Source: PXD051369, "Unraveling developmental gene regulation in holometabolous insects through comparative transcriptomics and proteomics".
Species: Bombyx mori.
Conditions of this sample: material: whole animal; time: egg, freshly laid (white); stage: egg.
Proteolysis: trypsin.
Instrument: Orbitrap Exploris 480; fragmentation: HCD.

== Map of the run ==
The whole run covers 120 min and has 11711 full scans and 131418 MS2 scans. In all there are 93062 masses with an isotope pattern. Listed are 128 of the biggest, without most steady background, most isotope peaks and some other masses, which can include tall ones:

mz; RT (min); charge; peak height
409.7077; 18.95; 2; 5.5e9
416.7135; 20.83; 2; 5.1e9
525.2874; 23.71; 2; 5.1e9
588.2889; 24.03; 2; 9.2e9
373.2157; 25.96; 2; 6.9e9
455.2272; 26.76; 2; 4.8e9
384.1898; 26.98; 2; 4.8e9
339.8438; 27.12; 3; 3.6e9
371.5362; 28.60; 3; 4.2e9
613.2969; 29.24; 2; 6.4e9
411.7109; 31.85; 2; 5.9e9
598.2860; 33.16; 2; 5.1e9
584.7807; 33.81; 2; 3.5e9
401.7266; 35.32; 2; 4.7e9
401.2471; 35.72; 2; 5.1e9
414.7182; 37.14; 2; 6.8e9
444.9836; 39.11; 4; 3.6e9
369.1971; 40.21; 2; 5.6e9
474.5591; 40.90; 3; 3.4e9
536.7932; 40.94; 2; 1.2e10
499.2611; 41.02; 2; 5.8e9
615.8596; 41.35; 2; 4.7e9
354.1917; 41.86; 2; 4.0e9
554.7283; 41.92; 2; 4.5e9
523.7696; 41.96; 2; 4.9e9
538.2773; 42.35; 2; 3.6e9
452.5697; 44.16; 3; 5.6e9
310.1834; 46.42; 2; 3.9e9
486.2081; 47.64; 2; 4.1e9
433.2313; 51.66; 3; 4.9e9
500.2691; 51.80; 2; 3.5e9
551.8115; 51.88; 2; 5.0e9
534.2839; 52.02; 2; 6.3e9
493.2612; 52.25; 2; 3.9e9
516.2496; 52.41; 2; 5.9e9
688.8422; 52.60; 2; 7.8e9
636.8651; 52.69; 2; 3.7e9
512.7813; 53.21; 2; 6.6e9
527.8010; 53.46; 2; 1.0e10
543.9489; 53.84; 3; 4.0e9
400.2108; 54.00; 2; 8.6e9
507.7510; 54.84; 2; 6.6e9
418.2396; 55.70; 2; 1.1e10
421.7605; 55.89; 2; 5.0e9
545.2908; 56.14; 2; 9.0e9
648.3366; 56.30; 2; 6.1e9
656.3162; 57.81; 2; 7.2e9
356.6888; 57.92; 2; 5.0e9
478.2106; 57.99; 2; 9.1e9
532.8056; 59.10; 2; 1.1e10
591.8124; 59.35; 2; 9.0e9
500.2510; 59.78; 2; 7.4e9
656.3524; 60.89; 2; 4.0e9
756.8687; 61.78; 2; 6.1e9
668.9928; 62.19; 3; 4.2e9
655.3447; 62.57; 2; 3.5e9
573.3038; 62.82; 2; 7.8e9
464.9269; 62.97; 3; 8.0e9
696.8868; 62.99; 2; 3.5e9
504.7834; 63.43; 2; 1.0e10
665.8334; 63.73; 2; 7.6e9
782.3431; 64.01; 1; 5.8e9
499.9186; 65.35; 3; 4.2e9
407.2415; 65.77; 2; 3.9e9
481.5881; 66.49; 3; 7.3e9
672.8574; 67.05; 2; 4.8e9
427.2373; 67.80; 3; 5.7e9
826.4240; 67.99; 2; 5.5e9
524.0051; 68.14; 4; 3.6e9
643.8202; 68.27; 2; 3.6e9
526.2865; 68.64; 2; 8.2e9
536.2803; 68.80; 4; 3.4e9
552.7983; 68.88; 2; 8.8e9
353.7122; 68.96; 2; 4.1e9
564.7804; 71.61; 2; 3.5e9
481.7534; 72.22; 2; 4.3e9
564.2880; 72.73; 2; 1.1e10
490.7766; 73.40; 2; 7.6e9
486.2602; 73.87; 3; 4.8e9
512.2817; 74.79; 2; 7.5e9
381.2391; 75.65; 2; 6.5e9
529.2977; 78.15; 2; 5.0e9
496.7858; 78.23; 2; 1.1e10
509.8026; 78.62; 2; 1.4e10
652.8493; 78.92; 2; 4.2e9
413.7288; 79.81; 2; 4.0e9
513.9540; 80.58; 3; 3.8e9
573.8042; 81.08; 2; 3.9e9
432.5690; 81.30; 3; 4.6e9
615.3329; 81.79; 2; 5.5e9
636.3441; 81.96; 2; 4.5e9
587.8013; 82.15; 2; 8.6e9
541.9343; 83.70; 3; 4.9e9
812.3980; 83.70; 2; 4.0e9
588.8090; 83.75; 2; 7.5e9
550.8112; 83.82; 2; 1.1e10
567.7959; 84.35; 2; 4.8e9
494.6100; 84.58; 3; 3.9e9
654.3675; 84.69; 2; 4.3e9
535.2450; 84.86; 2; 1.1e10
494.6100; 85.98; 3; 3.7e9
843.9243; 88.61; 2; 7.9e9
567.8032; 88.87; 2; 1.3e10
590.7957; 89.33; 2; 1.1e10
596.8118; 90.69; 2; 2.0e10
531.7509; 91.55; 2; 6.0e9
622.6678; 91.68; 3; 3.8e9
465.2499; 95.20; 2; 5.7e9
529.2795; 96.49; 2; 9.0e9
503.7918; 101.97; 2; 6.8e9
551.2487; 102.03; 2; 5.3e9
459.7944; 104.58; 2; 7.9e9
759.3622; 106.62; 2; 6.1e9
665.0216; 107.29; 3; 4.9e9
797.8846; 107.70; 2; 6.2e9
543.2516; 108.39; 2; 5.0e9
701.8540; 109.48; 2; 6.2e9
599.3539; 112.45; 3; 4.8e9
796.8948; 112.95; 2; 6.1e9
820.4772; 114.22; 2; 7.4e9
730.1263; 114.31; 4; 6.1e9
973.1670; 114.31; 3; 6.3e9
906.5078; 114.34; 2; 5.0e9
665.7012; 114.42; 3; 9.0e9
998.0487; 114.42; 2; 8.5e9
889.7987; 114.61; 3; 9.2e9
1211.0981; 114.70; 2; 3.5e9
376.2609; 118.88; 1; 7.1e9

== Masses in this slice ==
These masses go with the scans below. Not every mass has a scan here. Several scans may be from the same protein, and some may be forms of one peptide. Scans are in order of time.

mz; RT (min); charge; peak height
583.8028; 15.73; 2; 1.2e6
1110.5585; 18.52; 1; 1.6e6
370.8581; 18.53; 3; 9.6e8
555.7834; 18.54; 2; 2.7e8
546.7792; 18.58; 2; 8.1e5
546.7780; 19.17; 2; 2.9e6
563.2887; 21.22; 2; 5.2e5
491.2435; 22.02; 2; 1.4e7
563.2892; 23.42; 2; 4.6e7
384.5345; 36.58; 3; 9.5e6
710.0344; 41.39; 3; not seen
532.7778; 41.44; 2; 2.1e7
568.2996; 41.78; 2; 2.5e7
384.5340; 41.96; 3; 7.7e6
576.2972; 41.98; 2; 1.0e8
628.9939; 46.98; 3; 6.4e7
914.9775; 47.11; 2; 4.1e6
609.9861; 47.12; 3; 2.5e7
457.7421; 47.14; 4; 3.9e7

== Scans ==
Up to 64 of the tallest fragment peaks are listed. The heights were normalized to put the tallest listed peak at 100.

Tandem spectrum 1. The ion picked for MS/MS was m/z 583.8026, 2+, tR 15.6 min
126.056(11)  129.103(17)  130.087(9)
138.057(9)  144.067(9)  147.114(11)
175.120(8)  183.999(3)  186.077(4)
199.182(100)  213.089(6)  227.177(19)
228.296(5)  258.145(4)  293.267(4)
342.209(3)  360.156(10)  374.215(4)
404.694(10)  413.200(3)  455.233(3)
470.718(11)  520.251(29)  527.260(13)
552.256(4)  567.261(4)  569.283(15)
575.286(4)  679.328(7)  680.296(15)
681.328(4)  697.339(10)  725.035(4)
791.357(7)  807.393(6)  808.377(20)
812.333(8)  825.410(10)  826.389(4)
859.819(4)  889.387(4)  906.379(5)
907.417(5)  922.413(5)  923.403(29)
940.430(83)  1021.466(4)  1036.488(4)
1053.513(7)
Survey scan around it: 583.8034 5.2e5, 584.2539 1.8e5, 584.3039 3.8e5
Fragment assignments: 147.11 y1 +K, 455.23 y3 +H[Carbamidomethyl]N, 569.28 y4 +N, 697.34 y5 +Q, 825.41 y6 +Q, 413.20 y6²⁺, 940.43 y7 +D, 470.72 y7²⁺, 1053.51 y8 +I, 527.26 y8²⁺, 227.18 b2 +LI, 342.21 b3 +D, 129.10 y1-H2O, 130.09 y1-NH3, 552.26 y4-NH3, 808.38 y6-NH3, 404.69 y6-NH3²⁺, 922.41 y7-H2O, 923.40 y7-NH3, 1036.49 y8-NH3, 199.18 a2, 575.29 precursor-NH3²⁺
Best candidate: LIDQQNH[Carbamidomethyl]NK [leaning]
From: Low molecular mass lipoprotein PBMHP-6 (P09334), if the peptide is right

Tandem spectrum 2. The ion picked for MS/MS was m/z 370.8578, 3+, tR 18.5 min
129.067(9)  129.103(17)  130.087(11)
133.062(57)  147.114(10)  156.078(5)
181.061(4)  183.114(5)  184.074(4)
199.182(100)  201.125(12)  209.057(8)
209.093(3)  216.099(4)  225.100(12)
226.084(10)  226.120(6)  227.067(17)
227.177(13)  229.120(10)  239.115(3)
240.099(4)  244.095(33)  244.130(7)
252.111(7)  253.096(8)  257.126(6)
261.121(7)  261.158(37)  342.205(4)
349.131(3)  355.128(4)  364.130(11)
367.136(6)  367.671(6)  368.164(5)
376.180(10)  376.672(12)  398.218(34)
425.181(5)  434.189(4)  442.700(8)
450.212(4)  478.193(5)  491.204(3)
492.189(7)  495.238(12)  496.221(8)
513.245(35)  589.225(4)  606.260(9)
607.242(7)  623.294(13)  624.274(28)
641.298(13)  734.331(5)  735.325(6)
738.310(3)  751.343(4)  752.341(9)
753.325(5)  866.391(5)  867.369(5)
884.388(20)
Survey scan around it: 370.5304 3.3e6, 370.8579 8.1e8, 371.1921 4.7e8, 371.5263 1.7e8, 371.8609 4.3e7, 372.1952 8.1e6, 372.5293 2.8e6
Fragment assignments: 147.11 y1 +K, 261.16 y2 +N, 398.22 y3 +H, 513.25 y4 +N[Deamidated], 257.13 y4²⁺, 641.30 y5 +Q, 884.39 y7 +DQ, 442.70 y7²⁺, 227.18 b2 +LI, 342.21 b3 +D, 129.10 y1-H2O, 130.09 y1-NH3, 244.13 y2-NH3, 495.24 y4-H2O, 496.22 y4-NH3, 624.27 y5-NH3, 752.34 y6-NH3, 376.67 y6-NH3²⁺, 867.37 y7-NH3, 434.19 y7-NH3²⁺, 199.18 a2, 201.13 internal ID-CO, 216.10 internal DQ-CO, 225.10 internal N[Deamidated]H-CO, 229.12 internal ID, 244.10 internal DQ, 252.11 internal HN, 253.10 internal N[Deamidated]H, 367.14 internal N[Deamidated]HN
Best candidate: LIDQQN[Deamidated]HNK [confident]
From: Low molecular mass lipoprotein PBMHP-6 (P09334)

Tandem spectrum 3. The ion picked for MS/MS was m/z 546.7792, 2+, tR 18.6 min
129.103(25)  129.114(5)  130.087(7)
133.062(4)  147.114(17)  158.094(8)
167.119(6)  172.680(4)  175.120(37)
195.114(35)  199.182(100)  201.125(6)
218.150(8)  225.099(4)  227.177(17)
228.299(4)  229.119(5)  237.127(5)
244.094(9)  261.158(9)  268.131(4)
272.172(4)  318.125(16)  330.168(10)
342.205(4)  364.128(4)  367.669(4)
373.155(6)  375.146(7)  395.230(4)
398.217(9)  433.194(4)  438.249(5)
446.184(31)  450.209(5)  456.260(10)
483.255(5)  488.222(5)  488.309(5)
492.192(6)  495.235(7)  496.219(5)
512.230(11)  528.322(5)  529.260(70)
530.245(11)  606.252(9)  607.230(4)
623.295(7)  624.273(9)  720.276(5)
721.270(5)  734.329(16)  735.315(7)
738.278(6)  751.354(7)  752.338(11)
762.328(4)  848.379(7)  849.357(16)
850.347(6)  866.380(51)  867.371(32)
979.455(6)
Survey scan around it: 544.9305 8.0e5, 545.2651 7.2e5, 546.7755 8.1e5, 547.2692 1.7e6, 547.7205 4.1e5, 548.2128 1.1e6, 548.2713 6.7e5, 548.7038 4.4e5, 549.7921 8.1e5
Against scan 2, this peptide measures about 18.01 Da lighter. The peaks in common include that scan's b2, b3, y1, y2 and y3. Moved by the same mass: that scan's y4 to 495.24, y5 to 623.30, y7 to 866.38.
Fragment assignments: 147.11 y1 +K, 261.16 y2 +N, 398.22 y3 +H, 495.24 y4 +N[Ammonia-loss], 623.30 y5 +Q, 751.35 y6 +Q, 866.38 y7 +D, 227.18 b2 +LI, 342.21 b3 +D, 129.10 y1-H2O, 130.09 y1-NH3, 734.33 y6-NH3, 367.67 y6-NH3²⁺, 848.38 y7-H2O, 849.36 y7-NH3, 199.18 a2
Best candidate: LIDQQN[Ammonia-loss]HNK [tentative]; else LIDQQ[Ammonia-loss]NHNK [doubtful]; else LIDQ[Ammonia-loss]QNHNK [doubtful]
These differ only in where the modification sits.
From: Low molecular mass lipoprotein PBMHP-6 (P09334), if the peptide is right

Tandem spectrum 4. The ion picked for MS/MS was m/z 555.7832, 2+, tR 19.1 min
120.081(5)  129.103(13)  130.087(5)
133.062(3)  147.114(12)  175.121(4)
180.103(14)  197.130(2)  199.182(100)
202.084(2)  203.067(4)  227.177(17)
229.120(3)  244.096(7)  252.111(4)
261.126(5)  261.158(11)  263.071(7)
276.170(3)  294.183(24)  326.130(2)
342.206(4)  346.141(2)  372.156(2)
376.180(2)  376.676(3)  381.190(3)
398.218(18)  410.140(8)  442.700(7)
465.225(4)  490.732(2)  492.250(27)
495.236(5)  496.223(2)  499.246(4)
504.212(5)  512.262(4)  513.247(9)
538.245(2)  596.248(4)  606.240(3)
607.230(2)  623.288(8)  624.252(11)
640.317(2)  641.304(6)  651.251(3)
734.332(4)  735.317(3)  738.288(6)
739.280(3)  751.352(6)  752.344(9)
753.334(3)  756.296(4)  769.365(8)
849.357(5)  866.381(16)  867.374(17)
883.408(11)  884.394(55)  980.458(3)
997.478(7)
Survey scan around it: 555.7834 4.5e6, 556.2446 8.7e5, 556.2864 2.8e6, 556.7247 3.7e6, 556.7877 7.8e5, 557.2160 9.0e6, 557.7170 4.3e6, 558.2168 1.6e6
The same neutral mass as scan 2, at another charge. Recurring here: scan 2's b3, y1, y2, y3, y4, y5, y7 and y7²⁺.
Fragment assignments: 147.11 y1 +K, 261.16 y2 +N, 398.22 y3 +H, 513.25 y4 +N[Deamidated], 641.30 y5 +Q, 769.37 y6 +Q, 884.39 y7 +D, 442.70 y7²⁺, 997.48 y8 +I, 499.25 y8²⁺, 227.18 b2 +LI, 342.21 b3 +D, 129.10 y1-H2O, 130.09 y1-NH3, 381.19 y3-NH3, 495.24 y4-H2O, 496.22 y4-NH3, 752.34 y6-NH3, 376.68 y6-NH3²⁺, 866.38 y7-H2O, 867.37 y7-NH3, 980.46 y8-NH3, 490.73 y8-NH3²⁺, 199.18 a2, 229.12 internal ID, 244.10 internal DQ, 252.11 internal HN, 372.16 internal DQQ
Best candidate: LIDQQN[Deamidated]HNK [fairly confident]; else LIDQQ[Deamidated]NHNK [doubtful]
These differ only in where the modification sits.
From: Low molecular mass lipoprotein PBMHP-6 (P09334)

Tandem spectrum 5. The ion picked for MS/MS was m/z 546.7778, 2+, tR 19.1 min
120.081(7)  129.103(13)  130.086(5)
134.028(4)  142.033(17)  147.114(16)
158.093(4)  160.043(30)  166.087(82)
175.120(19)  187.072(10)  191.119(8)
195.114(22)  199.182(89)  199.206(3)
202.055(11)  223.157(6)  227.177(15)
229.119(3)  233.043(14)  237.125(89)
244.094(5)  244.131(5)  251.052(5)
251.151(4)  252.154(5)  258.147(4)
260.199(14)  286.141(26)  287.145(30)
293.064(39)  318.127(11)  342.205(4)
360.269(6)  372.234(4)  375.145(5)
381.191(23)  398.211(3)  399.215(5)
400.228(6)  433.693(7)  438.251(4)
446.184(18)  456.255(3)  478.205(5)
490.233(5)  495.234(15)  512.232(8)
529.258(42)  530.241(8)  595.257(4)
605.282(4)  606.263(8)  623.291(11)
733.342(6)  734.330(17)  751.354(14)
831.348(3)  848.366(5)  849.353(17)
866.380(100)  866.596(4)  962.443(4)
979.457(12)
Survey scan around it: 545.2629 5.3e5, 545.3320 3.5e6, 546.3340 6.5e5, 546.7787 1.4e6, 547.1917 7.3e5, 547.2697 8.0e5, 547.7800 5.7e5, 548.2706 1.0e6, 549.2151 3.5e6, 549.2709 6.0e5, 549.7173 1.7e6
Against scan 2, this peptide measures about 18.01 Da lighter. The peaks in common include scan 2's b2, b3 and y1. Moved by the same mass, divided by the ion's charge: that scan's y4 to 495.23, y5 to 623.29, y7 to 866.38, y7²⁺ to 433.69.
Fragment assignments: 147.11 y1 +K, 244.13 y2 +N[Ammonia-loss], 381.19 y3 +H, 495.23 y4 +N, 623.29 y5 +Q, 751.35 y6 +Q, 866.38 y7 +D, 433.69 y7²⁺, 979.46 y8 +I, 490.23 y8²⁺, 227.18 b2 +LI, 342.21 b3 +D, 129.10 y1-H2O, 130.09 y1-NH3, 478.21 y4-NH3, 606.26 y5-NH3, 734.33 y6-NH3, 848.37 y7-H2O, 849.35 y7-NH3, 962.44 y8-NH3, 199.18 a2
Best candidate: LIDQQNHN[Ammonia-loss]K [leaning]; else LIDQQN[Ammonia-loss]HNK [doubtful]
These differ only in where the modification sits.
From: Low molecular mass lipoprotein PBMHP-6 (P09334), if the peptide is right

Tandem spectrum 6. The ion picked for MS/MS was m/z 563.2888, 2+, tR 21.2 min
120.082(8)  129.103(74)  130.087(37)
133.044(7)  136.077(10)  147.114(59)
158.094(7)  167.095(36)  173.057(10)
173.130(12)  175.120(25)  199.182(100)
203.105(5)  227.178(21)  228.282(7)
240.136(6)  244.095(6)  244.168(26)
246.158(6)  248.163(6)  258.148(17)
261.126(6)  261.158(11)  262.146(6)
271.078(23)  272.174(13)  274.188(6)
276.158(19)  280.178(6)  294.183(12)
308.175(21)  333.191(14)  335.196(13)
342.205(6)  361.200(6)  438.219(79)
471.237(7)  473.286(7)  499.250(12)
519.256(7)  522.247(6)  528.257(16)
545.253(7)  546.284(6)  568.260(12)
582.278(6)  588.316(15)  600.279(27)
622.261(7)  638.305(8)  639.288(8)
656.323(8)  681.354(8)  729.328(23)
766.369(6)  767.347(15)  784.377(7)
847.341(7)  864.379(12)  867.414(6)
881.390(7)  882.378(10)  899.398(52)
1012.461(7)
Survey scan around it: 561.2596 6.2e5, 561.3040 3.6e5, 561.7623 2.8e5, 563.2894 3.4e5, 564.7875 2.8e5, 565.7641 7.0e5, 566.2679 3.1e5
Against scan 4, this peptide measures about 15.01 Da heavier. Shared peaks include that scan's b2, b3, y1 and y2. Shifted by that mass: that scan's y4 to 528.26, y5 to 656.32, y6 to 784.38, y7 to 899.40.
Fragment assignments: 147.11 y1 +K, 261.16 y2 +N, 528.26 y4 +NH[Oxidation], 656.32 y5 +Q, 784.38 y6 +Q, 899.40 y7 +D, 227.18 b2 +LI, 342.21 b3 +D, 129.10 y1-H2O, 130.09 y1-NH3, 639.29 y5-NH3, 767.35 y6-NH3, 881.39 y7-H2O, 882.38 y7-NH3, 199.18 a2
Best candidate: LIDQQNH[Oxidation]NK [leaning]
From: Low molecular mass lipoprotein PBMHP-6 (P09334), if the peptide is right

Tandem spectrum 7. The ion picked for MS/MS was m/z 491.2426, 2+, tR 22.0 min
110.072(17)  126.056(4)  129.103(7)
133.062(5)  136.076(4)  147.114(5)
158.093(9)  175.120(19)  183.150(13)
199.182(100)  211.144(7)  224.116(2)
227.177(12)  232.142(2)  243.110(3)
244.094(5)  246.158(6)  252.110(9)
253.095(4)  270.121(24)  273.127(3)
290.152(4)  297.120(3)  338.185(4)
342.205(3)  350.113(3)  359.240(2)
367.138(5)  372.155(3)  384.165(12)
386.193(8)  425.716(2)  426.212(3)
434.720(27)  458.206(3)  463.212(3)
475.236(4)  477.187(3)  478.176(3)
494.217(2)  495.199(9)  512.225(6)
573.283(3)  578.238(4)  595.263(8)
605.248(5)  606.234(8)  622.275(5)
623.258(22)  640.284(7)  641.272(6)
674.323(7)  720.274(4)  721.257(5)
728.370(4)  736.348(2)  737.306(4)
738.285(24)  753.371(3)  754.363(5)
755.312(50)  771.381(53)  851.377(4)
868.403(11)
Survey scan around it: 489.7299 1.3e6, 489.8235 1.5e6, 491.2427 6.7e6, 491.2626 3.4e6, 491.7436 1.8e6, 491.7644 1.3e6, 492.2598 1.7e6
Relative to scan 2, this peptide measures about 129.08 Da lighter. Recurring here: scan 2's b2 and b3. Shifted by that mass: scan 2's y4 to 384.17 (y3 here), y5 to 512.23 (y4 here), y7 to 755.31 (y6 here).
Fragment assignments: 133.06 y1 +N, 270.12 y2 +H, 384.17 y3 +N, 512.23 y4 +Q, 640.28 y5 +Q, 755.31 y6 +D, 868.40 y7 +I, 227.18 b2 +LI, 342.21 b3 +D, 252.11 y2-H2O, 253.10 y2-NH3, 367.14 y3-NH3, 494.22 y4-H2O, 495.20 y4-NH3, 623.26 y5-NH3, 737.31 y6-H2O, 738.29 y6-NH3, 851.38 y7-NH3, 199.18 a2, 243.11 internal QN, 244.09 internal DQ, 372.16 internal DQQ, 110.07 immonium H
Best candidate: LIDQQNHN [confident]
From: Low molecular mass lipoprotein PBMHP-6 (P09334)

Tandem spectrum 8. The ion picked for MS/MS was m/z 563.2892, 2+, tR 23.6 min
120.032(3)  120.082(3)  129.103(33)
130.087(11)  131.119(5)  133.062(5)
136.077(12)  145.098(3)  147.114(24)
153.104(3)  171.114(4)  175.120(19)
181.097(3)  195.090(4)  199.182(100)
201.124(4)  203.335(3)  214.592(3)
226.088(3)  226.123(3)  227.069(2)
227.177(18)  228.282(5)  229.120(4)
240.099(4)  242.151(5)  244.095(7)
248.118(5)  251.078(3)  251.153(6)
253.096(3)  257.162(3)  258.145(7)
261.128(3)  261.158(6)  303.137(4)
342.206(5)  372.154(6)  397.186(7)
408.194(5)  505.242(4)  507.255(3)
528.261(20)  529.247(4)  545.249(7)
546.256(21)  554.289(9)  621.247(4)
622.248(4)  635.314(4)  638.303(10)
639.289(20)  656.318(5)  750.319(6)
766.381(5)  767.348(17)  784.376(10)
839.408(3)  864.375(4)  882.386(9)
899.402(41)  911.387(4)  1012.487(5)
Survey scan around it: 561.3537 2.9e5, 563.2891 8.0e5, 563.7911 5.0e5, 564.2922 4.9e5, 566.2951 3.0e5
Compared with scan 4, the neutral mass is about 15.01 Da heavier. Recurring here: that scan's b2, b3, y1 and y2. Moved by the same mass: that scan's y4 to 528.26, y5 to 656.32, y6 to 784.38, y7 to 899.40, y8 to 1012.49.
Fragment assignments: 147.11 y1 +K, 261.16 y2 +N, 528.26 y4 +NH[Oxidation], 656.32 y5 +Q, 784.38 y6 +Q, 899.40 y7 +D, 1012.49 y8 +I, 227.18 b2 +LI, 342.21 b3 +D, 129.10 y1-H2O, 130.09 y1-NH3, 397.19 y3-NH3, 639.29 y5-NH3, 767.35 y6-NH3, 882.39 y7-NH3, 199.18 a2, 554.29 precursor-H2O²⁺, 201.12 internal ID-CO, 229.12 internal ID, 244.10 internal DQ, 372.15 internal DQQ
Best candidate: LIDQQNH[Oxidation]NK [leaning]
From: Low molecular mass lipoprotein PBMHP-6 (P09334), if the peptide is right

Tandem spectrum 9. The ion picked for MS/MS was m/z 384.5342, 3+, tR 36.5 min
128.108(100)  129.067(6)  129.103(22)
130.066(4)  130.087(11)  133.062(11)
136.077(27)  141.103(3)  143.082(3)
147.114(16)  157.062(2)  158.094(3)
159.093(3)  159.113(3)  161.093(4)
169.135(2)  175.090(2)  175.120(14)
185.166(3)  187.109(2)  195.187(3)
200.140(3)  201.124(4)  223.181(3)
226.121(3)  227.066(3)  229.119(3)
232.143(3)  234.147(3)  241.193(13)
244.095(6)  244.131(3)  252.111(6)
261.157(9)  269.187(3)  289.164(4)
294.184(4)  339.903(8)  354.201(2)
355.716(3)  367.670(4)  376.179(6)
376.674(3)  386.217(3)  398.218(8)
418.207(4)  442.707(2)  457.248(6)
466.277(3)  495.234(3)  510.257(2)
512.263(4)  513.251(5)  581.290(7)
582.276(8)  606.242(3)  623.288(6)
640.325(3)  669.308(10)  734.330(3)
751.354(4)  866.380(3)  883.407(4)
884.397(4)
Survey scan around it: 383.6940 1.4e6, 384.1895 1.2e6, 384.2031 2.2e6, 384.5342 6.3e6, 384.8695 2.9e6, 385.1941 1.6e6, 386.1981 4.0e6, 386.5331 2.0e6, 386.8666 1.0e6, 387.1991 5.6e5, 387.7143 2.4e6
Against scan 4, the neutral mass is about 41.03 Da heavier. The peaks in common include scan 4's y1, y2 and y3.
Fragment assignments: 147.11 y1 +K, 261.16 y2 +N, 398.22 y3 +H, 512.26 y4 +N, 883.41 y7 +DQQ, 269.19 b2 +[Acetyl]-LI, 129.10 y1-H2O, 130.09 y1-NH3, 244.13 y2-NH3, 495.23 y4-NH3, 623.29 y5-NH3, 751.35 y6-NH3, 376.18 y6-NH3²⁺, 866.38 y7-NH3, 128.11 a1, 241.19 a2, 201.12 internal ID-CO, 229.12 internal ID, 244.10 internal DQ, 252.11 internal NH
Best candidate: [Acetyl]-LIDQQNHNK [fairly confident]
From: Low molecular mass lipoprotein PBMHP-6 (P09334)

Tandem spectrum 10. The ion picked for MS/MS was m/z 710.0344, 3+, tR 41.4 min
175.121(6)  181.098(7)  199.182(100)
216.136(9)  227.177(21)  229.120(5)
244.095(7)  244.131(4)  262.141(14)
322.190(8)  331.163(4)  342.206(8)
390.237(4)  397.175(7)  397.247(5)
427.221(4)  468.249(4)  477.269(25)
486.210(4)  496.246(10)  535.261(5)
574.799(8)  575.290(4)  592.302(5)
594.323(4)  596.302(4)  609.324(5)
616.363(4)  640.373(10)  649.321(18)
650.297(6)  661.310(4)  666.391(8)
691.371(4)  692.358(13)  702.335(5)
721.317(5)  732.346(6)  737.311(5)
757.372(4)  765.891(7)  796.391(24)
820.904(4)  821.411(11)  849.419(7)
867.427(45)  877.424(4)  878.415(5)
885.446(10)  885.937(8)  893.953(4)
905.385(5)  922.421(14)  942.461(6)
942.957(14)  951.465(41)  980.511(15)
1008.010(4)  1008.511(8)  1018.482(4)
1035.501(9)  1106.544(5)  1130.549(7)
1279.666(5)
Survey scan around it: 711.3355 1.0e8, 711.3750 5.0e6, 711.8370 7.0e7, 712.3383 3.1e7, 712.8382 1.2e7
Compared with scan 7, the neutral mass is about 1146.61 Da heavier. Shared peaks include scan 7's b2 and b3. Shifted by that mass: scan 7's y1 to 1279.67 (y11 here).
Fragment assignments: 262.14 y2 +DK, 390.24 y3 +K, 477.27 y4 +S, 592.30 y5 +D, 649.32 y6 +G, 796.39 y7 +F, 867.43 y8 +A, 980.51 y9 +I, 1279.67 y11 +NK[Carbamidomethyl], 765.89 y13²⁺ +NH, 893.95 y15²⁺ +QQ, 596.30 y15³⁺, 951.47 y16²⁺ +D, 1008.01 y17²⁺ +I, 227.18 b2 +LI, 342.21 b3 +D, 849.42 b7, 574.80 b9²⁺ +NK[Carbamidomethyl], 244.13 y2-H2O, 757.37 y13-NH3²⁺, 821.41 y14-NH3²⁺, 885.45 y15-NH3²⁺, 942.46 y16-H2O²⁺, 942.96 y16-NH3²⁺, 199.18 a2, 216.14 internal SK, 229.12 internal ID, 244.10 internal DQ, 331.16 internal DSK, 1008.51 y17²⁺ isotope
Best candidate: LIDQQNHNK[Carbamidomethyl]IAFGDSKDK [leaning]; else LIDQQNH[Carbamidomethyl]NKIAFGDSKDK [doubtful]
These differ only in where the modification sits.
From: Low molecular mass lipoprotein PBMHP-6 (P09334), if the peptide is right

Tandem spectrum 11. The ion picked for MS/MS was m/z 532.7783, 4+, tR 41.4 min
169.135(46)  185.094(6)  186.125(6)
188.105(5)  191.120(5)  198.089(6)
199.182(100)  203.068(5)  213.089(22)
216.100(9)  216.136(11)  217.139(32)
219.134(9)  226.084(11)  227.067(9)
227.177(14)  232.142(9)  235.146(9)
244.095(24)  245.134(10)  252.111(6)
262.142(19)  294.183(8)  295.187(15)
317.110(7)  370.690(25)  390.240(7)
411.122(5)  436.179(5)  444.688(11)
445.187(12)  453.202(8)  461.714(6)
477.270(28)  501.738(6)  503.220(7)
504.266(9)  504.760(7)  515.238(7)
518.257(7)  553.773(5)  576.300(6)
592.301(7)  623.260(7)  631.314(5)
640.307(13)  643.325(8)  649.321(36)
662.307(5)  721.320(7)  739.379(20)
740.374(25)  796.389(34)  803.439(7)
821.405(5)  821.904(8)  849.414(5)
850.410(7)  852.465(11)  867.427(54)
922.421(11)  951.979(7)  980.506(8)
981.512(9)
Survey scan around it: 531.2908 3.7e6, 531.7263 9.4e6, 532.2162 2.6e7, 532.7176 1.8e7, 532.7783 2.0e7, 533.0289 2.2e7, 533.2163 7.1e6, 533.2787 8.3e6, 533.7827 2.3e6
Fragment assignments: 262.14 y2 +DK, 390.24 y3 +K, 477.27 y4 +S, 592.30 y5 +D, 649.32 y6 +G, 796.39 y7 +F, 867.43 y8 +A, 980.51 y9 +I, 227.18 b2 +LI, 631.31 y6-H2O, 849.41 y8-H2O, 850.41 y8-NH3, 821.41 y14-NH3²⁺, 199.18 a2, 203.07 internal DS, 216.10 internal DQ-CO, 216.14 internal SK, 244.10 internal DQ, 821.90 y14-NH3²⁺ isotope, 981.51 y9 isotope
Best candidate: LIDQQNH[Carbamidomethyl]NKIAFGDSKDK [doubtful]; else LIDQQNHNK[Carbamidomethyl]IAFGDSKDK [doubtful]; else LID[Carbamidomethyl]QQNHNKIAFGDSKDK [doubtful]
These differ only in where the modification sits.
From: Low molecular mass lipoprotein PBMHP-6 (P09334), if the peptide is right

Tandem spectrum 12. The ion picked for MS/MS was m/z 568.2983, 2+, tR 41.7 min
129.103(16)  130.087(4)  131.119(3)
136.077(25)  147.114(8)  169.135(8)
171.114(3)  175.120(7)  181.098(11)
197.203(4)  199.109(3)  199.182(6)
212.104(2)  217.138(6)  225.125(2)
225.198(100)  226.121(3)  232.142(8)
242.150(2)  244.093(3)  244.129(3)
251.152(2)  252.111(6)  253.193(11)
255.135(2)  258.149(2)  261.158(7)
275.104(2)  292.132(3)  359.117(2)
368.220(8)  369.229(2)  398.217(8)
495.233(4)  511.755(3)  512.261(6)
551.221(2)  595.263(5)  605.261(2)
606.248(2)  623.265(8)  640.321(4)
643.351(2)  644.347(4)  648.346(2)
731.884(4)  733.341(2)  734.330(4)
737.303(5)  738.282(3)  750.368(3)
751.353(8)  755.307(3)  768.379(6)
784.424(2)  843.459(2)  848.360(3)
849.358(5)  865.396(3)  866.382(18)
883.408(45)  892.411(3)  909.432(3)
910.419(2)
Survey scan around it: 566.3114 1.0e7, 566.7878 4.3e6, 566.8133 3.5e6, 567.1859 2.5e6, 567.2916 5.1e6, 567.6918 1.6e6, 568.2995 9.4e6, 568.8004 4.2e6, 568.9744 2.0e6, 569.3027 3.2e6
Compared with scan 9, this peptide measures about 16.00 Da lighter. The peaks in common include that scan's y1, y2, y3, y4 and y7. Shifted by that mass: scan 9's b2 to 253.19.
Fragment assignments: 147.11 y1 +K, 261.16 y2 +N, 398.22 y3 +H, 512.26 y4 +N, 640.32 y5 +Q, 768.38 y6 +Q, 883.41 y7 +D, 253.19 b2 +[Delta:H(2)C(2)]-LI, 368.22 b3 +D, 129.10 y1-H2O, 130.09 y1-NH3, 244.13 y2-NH3, 495.23 y4-NH3, 751.35 y6-NH3, 865.40 y7-H2O, 866.38 y7-NH3, 225.20 a2, 244.09 internal DQ, 252.11 internal NH
Best candidate: [Delta:H(2)C(2)]-LIDQQNHNK [leaning]
From: Low molecular mass lipoprotein PBMHP-6 (P09334), if the peptide is right

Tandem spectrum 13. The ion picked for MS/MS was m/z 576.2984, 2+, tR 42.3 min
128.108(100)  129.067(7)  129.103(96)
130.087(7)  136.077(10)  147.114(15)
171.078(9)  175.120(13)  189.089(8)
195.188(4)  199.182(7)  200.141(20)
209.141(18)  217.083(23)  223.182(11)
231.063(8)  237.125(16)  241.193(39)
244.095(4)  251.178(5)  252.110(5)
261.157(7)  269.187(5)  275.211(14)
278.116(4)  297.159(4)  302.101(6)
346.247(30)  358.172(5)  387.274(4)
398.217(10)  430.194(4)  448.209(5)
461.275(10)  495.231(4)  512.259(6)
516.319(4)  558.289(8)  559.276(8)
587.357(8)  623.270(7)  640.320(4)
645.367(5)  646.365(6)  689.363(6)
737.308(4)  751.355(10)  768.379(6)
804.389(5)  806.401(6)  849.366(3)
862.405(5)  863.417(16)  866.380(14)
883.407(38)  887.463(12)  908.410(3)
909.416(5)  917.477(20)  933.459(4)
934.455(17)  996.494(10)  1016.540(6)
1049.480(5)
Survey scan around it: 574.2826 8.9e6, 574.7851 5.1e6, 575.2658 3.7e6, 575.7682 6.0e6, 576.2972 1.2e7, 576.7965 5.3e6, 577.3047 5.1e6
The same neutral mass as scan 9, in a different charge state, but 6 min later. Shared peaks include that scan's b2, y1, y2, y3, y4 and y7.
Fragment assignments: 147.11 y1 +K, 261.16 y2 +N, 398.22 y3 +H, 512.26 y4 +N, 640.32 y5 +Q, 768.38 y6 +Q, 883.41 y7 +D, 996.49 y8 +I, 269.19 b2 +[Acetyl]-LI, 129.10 y1-H2O, 130.09 y1-NH3, 495.23 y4-NH3, 751.36 y6-NH3, 866.38 y7-NH3, 251.18 b2-H2O, 128.11 a1, 241.19 a2
Best candidate: [Acetyl]-LIDQQNHNK [fairly confident]
From: Low molecular mass lipoprotein PBMHP-6 (P09334)

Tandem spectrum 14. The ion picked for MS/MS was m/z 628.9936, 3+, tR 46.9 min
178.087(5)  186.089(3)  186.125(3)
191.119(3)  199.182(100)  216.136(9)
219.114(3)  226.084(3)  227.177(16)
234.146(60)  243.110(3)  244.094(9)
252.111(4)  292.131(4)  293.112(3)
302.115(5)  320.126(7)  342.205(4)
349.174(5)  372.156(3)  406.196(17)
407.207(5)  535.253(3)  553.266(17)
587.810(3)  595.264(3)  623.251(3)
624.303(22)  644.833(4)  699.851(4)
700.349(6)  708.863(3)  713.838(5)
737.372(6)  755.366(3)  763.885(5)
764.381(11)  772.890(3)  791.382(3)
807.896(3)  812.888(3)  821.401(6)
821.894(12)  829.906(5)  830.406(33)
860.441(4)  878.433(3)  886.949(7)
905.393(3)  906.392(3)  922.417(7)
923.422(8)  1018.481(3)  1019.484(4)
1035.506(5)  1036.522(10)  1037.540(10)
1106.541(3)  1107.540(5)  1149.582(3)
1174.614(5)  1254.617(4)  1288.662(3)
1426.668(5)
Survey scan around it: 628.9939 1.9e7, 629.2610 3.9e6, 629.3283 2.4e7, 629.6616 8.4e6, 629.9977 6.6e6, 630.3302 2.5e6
Fragment assignments: 234.15 y2 +SK, 349.17 y3 +D, 406.20 y4 +G, 553.27 y5 +F, 624.30 y6 +A, 829.91 y14²⁺, 227.18 b2 +LI, 342.21 b3 +D, 216.14 y2-H2O, 535.25 y5-H2O, 699.85 y12-NH3²⁺, 199.18 a2, 191.12 internal AF-CO, 219.11 internal AF, 243.11 internal QN, 244.09 internal DQ, 252.11 internal NH, 320.13 internal FGD, 372.16 internal DQQ, 700.35 y12-NH3²⁺ isotope
Best candidate: LIDQQNHNK[Carbamidomethyl]IAFGDSK [tentative]; else LIDQQNH[Carbamidomethyl]NKIAFGDSK [doubtful]
These differ only in where the modification sits.
From: Low molecular mass lipoprotein PBMHP-6 (P09334), if the peptide is right

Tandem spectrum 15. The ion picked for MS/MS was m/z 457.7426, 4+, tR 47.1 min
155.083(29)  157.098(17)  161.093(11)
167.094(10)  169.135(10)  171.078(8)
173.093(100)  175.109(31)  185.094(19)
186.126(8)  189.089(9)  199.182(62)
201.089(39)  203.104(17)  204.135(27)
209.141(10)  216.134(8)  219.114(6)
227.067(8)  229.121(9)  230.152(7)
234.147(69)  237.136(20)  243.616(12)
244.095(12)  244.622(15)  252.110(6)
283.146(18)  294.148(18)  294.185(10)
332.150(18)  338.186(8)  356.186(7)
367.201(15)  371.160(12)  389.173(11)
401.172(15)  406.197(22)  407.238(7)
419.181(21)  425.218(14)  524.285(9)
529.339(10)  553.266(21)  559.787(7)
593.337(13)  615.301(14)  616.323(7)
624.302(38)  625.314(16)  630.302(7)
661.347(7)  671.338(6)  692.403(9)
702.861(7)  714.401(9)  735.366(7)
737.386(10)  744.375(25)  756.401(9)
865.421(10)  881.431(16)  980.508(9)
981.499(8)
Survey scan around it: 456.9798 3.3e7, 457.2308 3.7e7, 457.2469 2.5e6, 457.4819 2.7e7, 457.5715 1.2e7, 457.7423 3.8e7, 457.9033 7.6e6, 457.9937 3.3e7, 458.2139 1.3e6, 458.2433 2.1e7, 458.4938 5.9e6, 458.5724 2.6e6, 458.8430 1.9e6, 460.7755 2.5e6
Fragment assignments: 234.15 y2 +SK, 406.20 y4 +GD, 553.27 y5 +F, 624.30 y6 +A, 737.39 y7 +I, 425.22 b7²⁺, 216.13 y2-H2O, 332.15 y3-NH3, 389.17 y4-NH3, 671.34 y12-NH3²⁺, 735.37 y13-NH3²⁺, 199.18 a2
Best candidate: LIDQQNHNKIAFGDSK [fairly confident]
From: Low molecular mass lipoprotein PBMHP-6 (P09334)

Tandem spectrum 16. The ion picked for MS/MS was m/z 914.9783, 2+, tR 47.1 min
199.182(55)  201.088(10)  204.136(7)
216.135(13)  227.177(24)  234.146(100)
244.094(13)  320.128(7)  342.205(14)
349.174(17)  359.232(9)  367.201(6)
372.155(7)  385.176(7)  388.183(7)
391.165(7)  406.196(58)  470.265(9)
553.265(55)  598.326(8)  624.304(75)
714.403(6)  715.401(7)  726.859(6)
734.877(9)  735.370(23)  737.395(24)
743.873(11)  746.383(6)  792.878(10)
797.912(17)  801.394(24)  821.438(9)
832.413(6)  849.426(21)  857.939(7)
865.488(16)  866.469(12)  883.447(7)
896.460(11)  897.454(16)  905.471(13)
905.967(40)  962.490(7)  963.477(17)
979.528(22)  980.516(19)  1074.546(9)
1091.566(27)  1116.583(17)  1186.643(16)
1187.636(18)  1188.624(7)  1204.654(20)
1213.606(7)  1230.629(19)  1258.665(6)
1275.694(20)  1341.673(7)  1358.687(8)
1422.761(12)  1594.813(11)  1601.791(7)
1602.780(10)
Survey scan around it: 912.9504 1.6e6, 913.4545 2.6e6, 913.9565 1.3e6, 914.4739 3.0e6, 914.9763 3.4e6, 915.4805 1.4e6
Fragment assignments: 234.15 y2 +SK, 349.17 y3 +D, 406.20 y4 +G, 553.27 y5 +F, 624.30 y6 +A, 737.40 y7 +I, 865.49 y8 +K, 979.53 y9 +N, 1116.58 y10 +H, 1230.63 y11 +N, 1358.69 y12 +Q, 743.87 y13²⁺ +Q, 1601.79 y14 +D, 801.39 y14²⁺, 857.94 y15²⁺ +I, 227.18 b2 +LI, 342.21 b3 +D, 470.27 b4 +Q, 598.33 b5 +Q, 849.43 b7 +NH, 963.48 b8 +N, 1091.57 b9 +K, 1204.65 b10 +I, 1275.69 b11 +A, 1422.76 b12 +F, 1594.81 b14 +GD, 797.91 b14²⁺, 216.14 y2-H2O, 388.18 y4-H2O, 962.49 y9-NH3, 1213.61 y11-NH3, 1341.67 y12-NH3, 734.88 y13-H2O²⁺, 735.37 y13-NH3²⁺, 792.88 y14-NH3²⁺, 1074.55 b9-NH3, 1186.64 b10-H2O, 1187.64 b10-NH3, 1258.67 b11-NH3, 832.41 b15-H2O²⁺, 199.18 a2, 821.44 a7, 905.47 precursor-H2O²⁺, 905.97 precursor-NH3²⁺, 244.09 internal DQ, 320.13 internal FGD, 372.16 internal DQQ, 391.17 internal AFGD
Best candidate: LIDQQNHNKIAFGDSK via the M+1 peak [confident]
From: Low molecular mass lipoprotein PBMHP-6 (P09334)

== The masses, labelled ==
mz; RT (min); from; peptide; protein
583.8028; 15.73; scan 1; LIDQQNH[Carbamidomethyl]NK (uncertain); Low molecular mass lipoprotein PBMHP-6 (P09334), if the peptide is right
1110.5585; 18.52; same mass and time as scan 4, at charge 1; LIDQQN[Deamidated]HNK (site uncertain); Low molecular mass lipoprotein PBMHP-6 (P09334)
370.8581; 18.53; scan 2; LIDQQN[Deamidated]HNK; Low molecular mass lipoprotein PBMHP-6 (P09334)
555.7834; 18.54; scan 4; LIDQQN[Deamidated]HNK (site uncertain); Low molecular mass lipoprotein PBMHP-6 (P09334)
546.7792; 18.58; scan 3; LIDQQN[Ammonia-loss]HNK (uncertain); Low molecular mass lipoprotein PBMHP-6 (P09334), if the peptide is right
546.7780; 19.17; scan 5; LIDQQNHN[Ammonia-loss]K (uncertain); Low molecular mass lipoprotein PBMHP-6 (P09334), if the peptide is right
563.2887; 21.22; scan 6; LIDQQNH[Oxidation]NK (uncertain); Low molecular mass lipoprotein PBMHP-6 (P09334), if the peptide is right
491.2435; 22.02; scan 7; LIDQQNHN; Low molecular mass lipoprotein PBMHP-6 (P09334)
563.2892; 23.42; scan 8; LIDQQNH[Oxidation]NK (uncertain); Low molecular mass lipoprotein PBMHP-6 (P09334), if the peptide is right
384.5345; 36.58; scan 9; [Acetyl]-LIDQQNHNK; Low molecular mass lipoprotein PBMHP-6 (P09334)
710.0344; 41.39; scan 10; LIDQQNHNK[Carbamidomethyl]IAFGDSKDK (uncertain); Low molecular mass lipoprotein PBMHP-6 (P09334), if the peptide is right
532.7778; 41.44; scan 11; LIDQQNH[Carbamidomethyl]NKIAFGDSKDK (only a guess); Low molecular mass lipoprotein PBMHP-6 (P09334), if the peptide is right
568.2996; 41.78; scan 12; [Delta:H(2)C(2)]-LIDQQNHNK (uncertain); Low molecular mass lipoprotein PBMHP-6 (P09334), if the peptide is right
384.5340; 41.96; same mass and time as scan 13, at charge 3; [Acetyl]-LIDQQNHNK; Low molecular mass lipoprotein PBMHP-6 (P09334)
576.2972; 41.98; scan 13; [Acetyl]-LIDQQNHNK; Low molecular mass lipoprotein PBMHP-6 (P09334)
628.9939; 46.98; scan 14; LIDQQNHNK[Carbamidomethyl]IAFGDSK (only a guess); Low molecular mass lipoprotein PBMHP-6 (P09334), if the peptide is right
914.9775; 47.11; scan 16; LIDQQNHNKIAFGDSK via the M+1 peak; Low molecular mass lipoprotein PBMHP-6 (P09334)
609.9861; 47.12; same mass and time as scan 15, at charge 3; LIDQQNHNKIAFGDSK; Low molecular mass lipoprotein PBMHP-6 (P09334)
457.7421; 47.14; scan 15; LIDQQNHNKIAFGDSK; Low molecular mass lipoprotein PBMHP-6 (P09334)

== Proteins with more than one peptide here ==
- Scans 2, 4, 7, 9, 13, 15 and 16: 3 peptides of Low molecular mass lipoprotein PBMHP-6 (P09334). These scans cover residues 122-137 of its 256 residues. Scans 1, 3, 5, 6, 8, 10, 11, 12 and 14 may belong here too.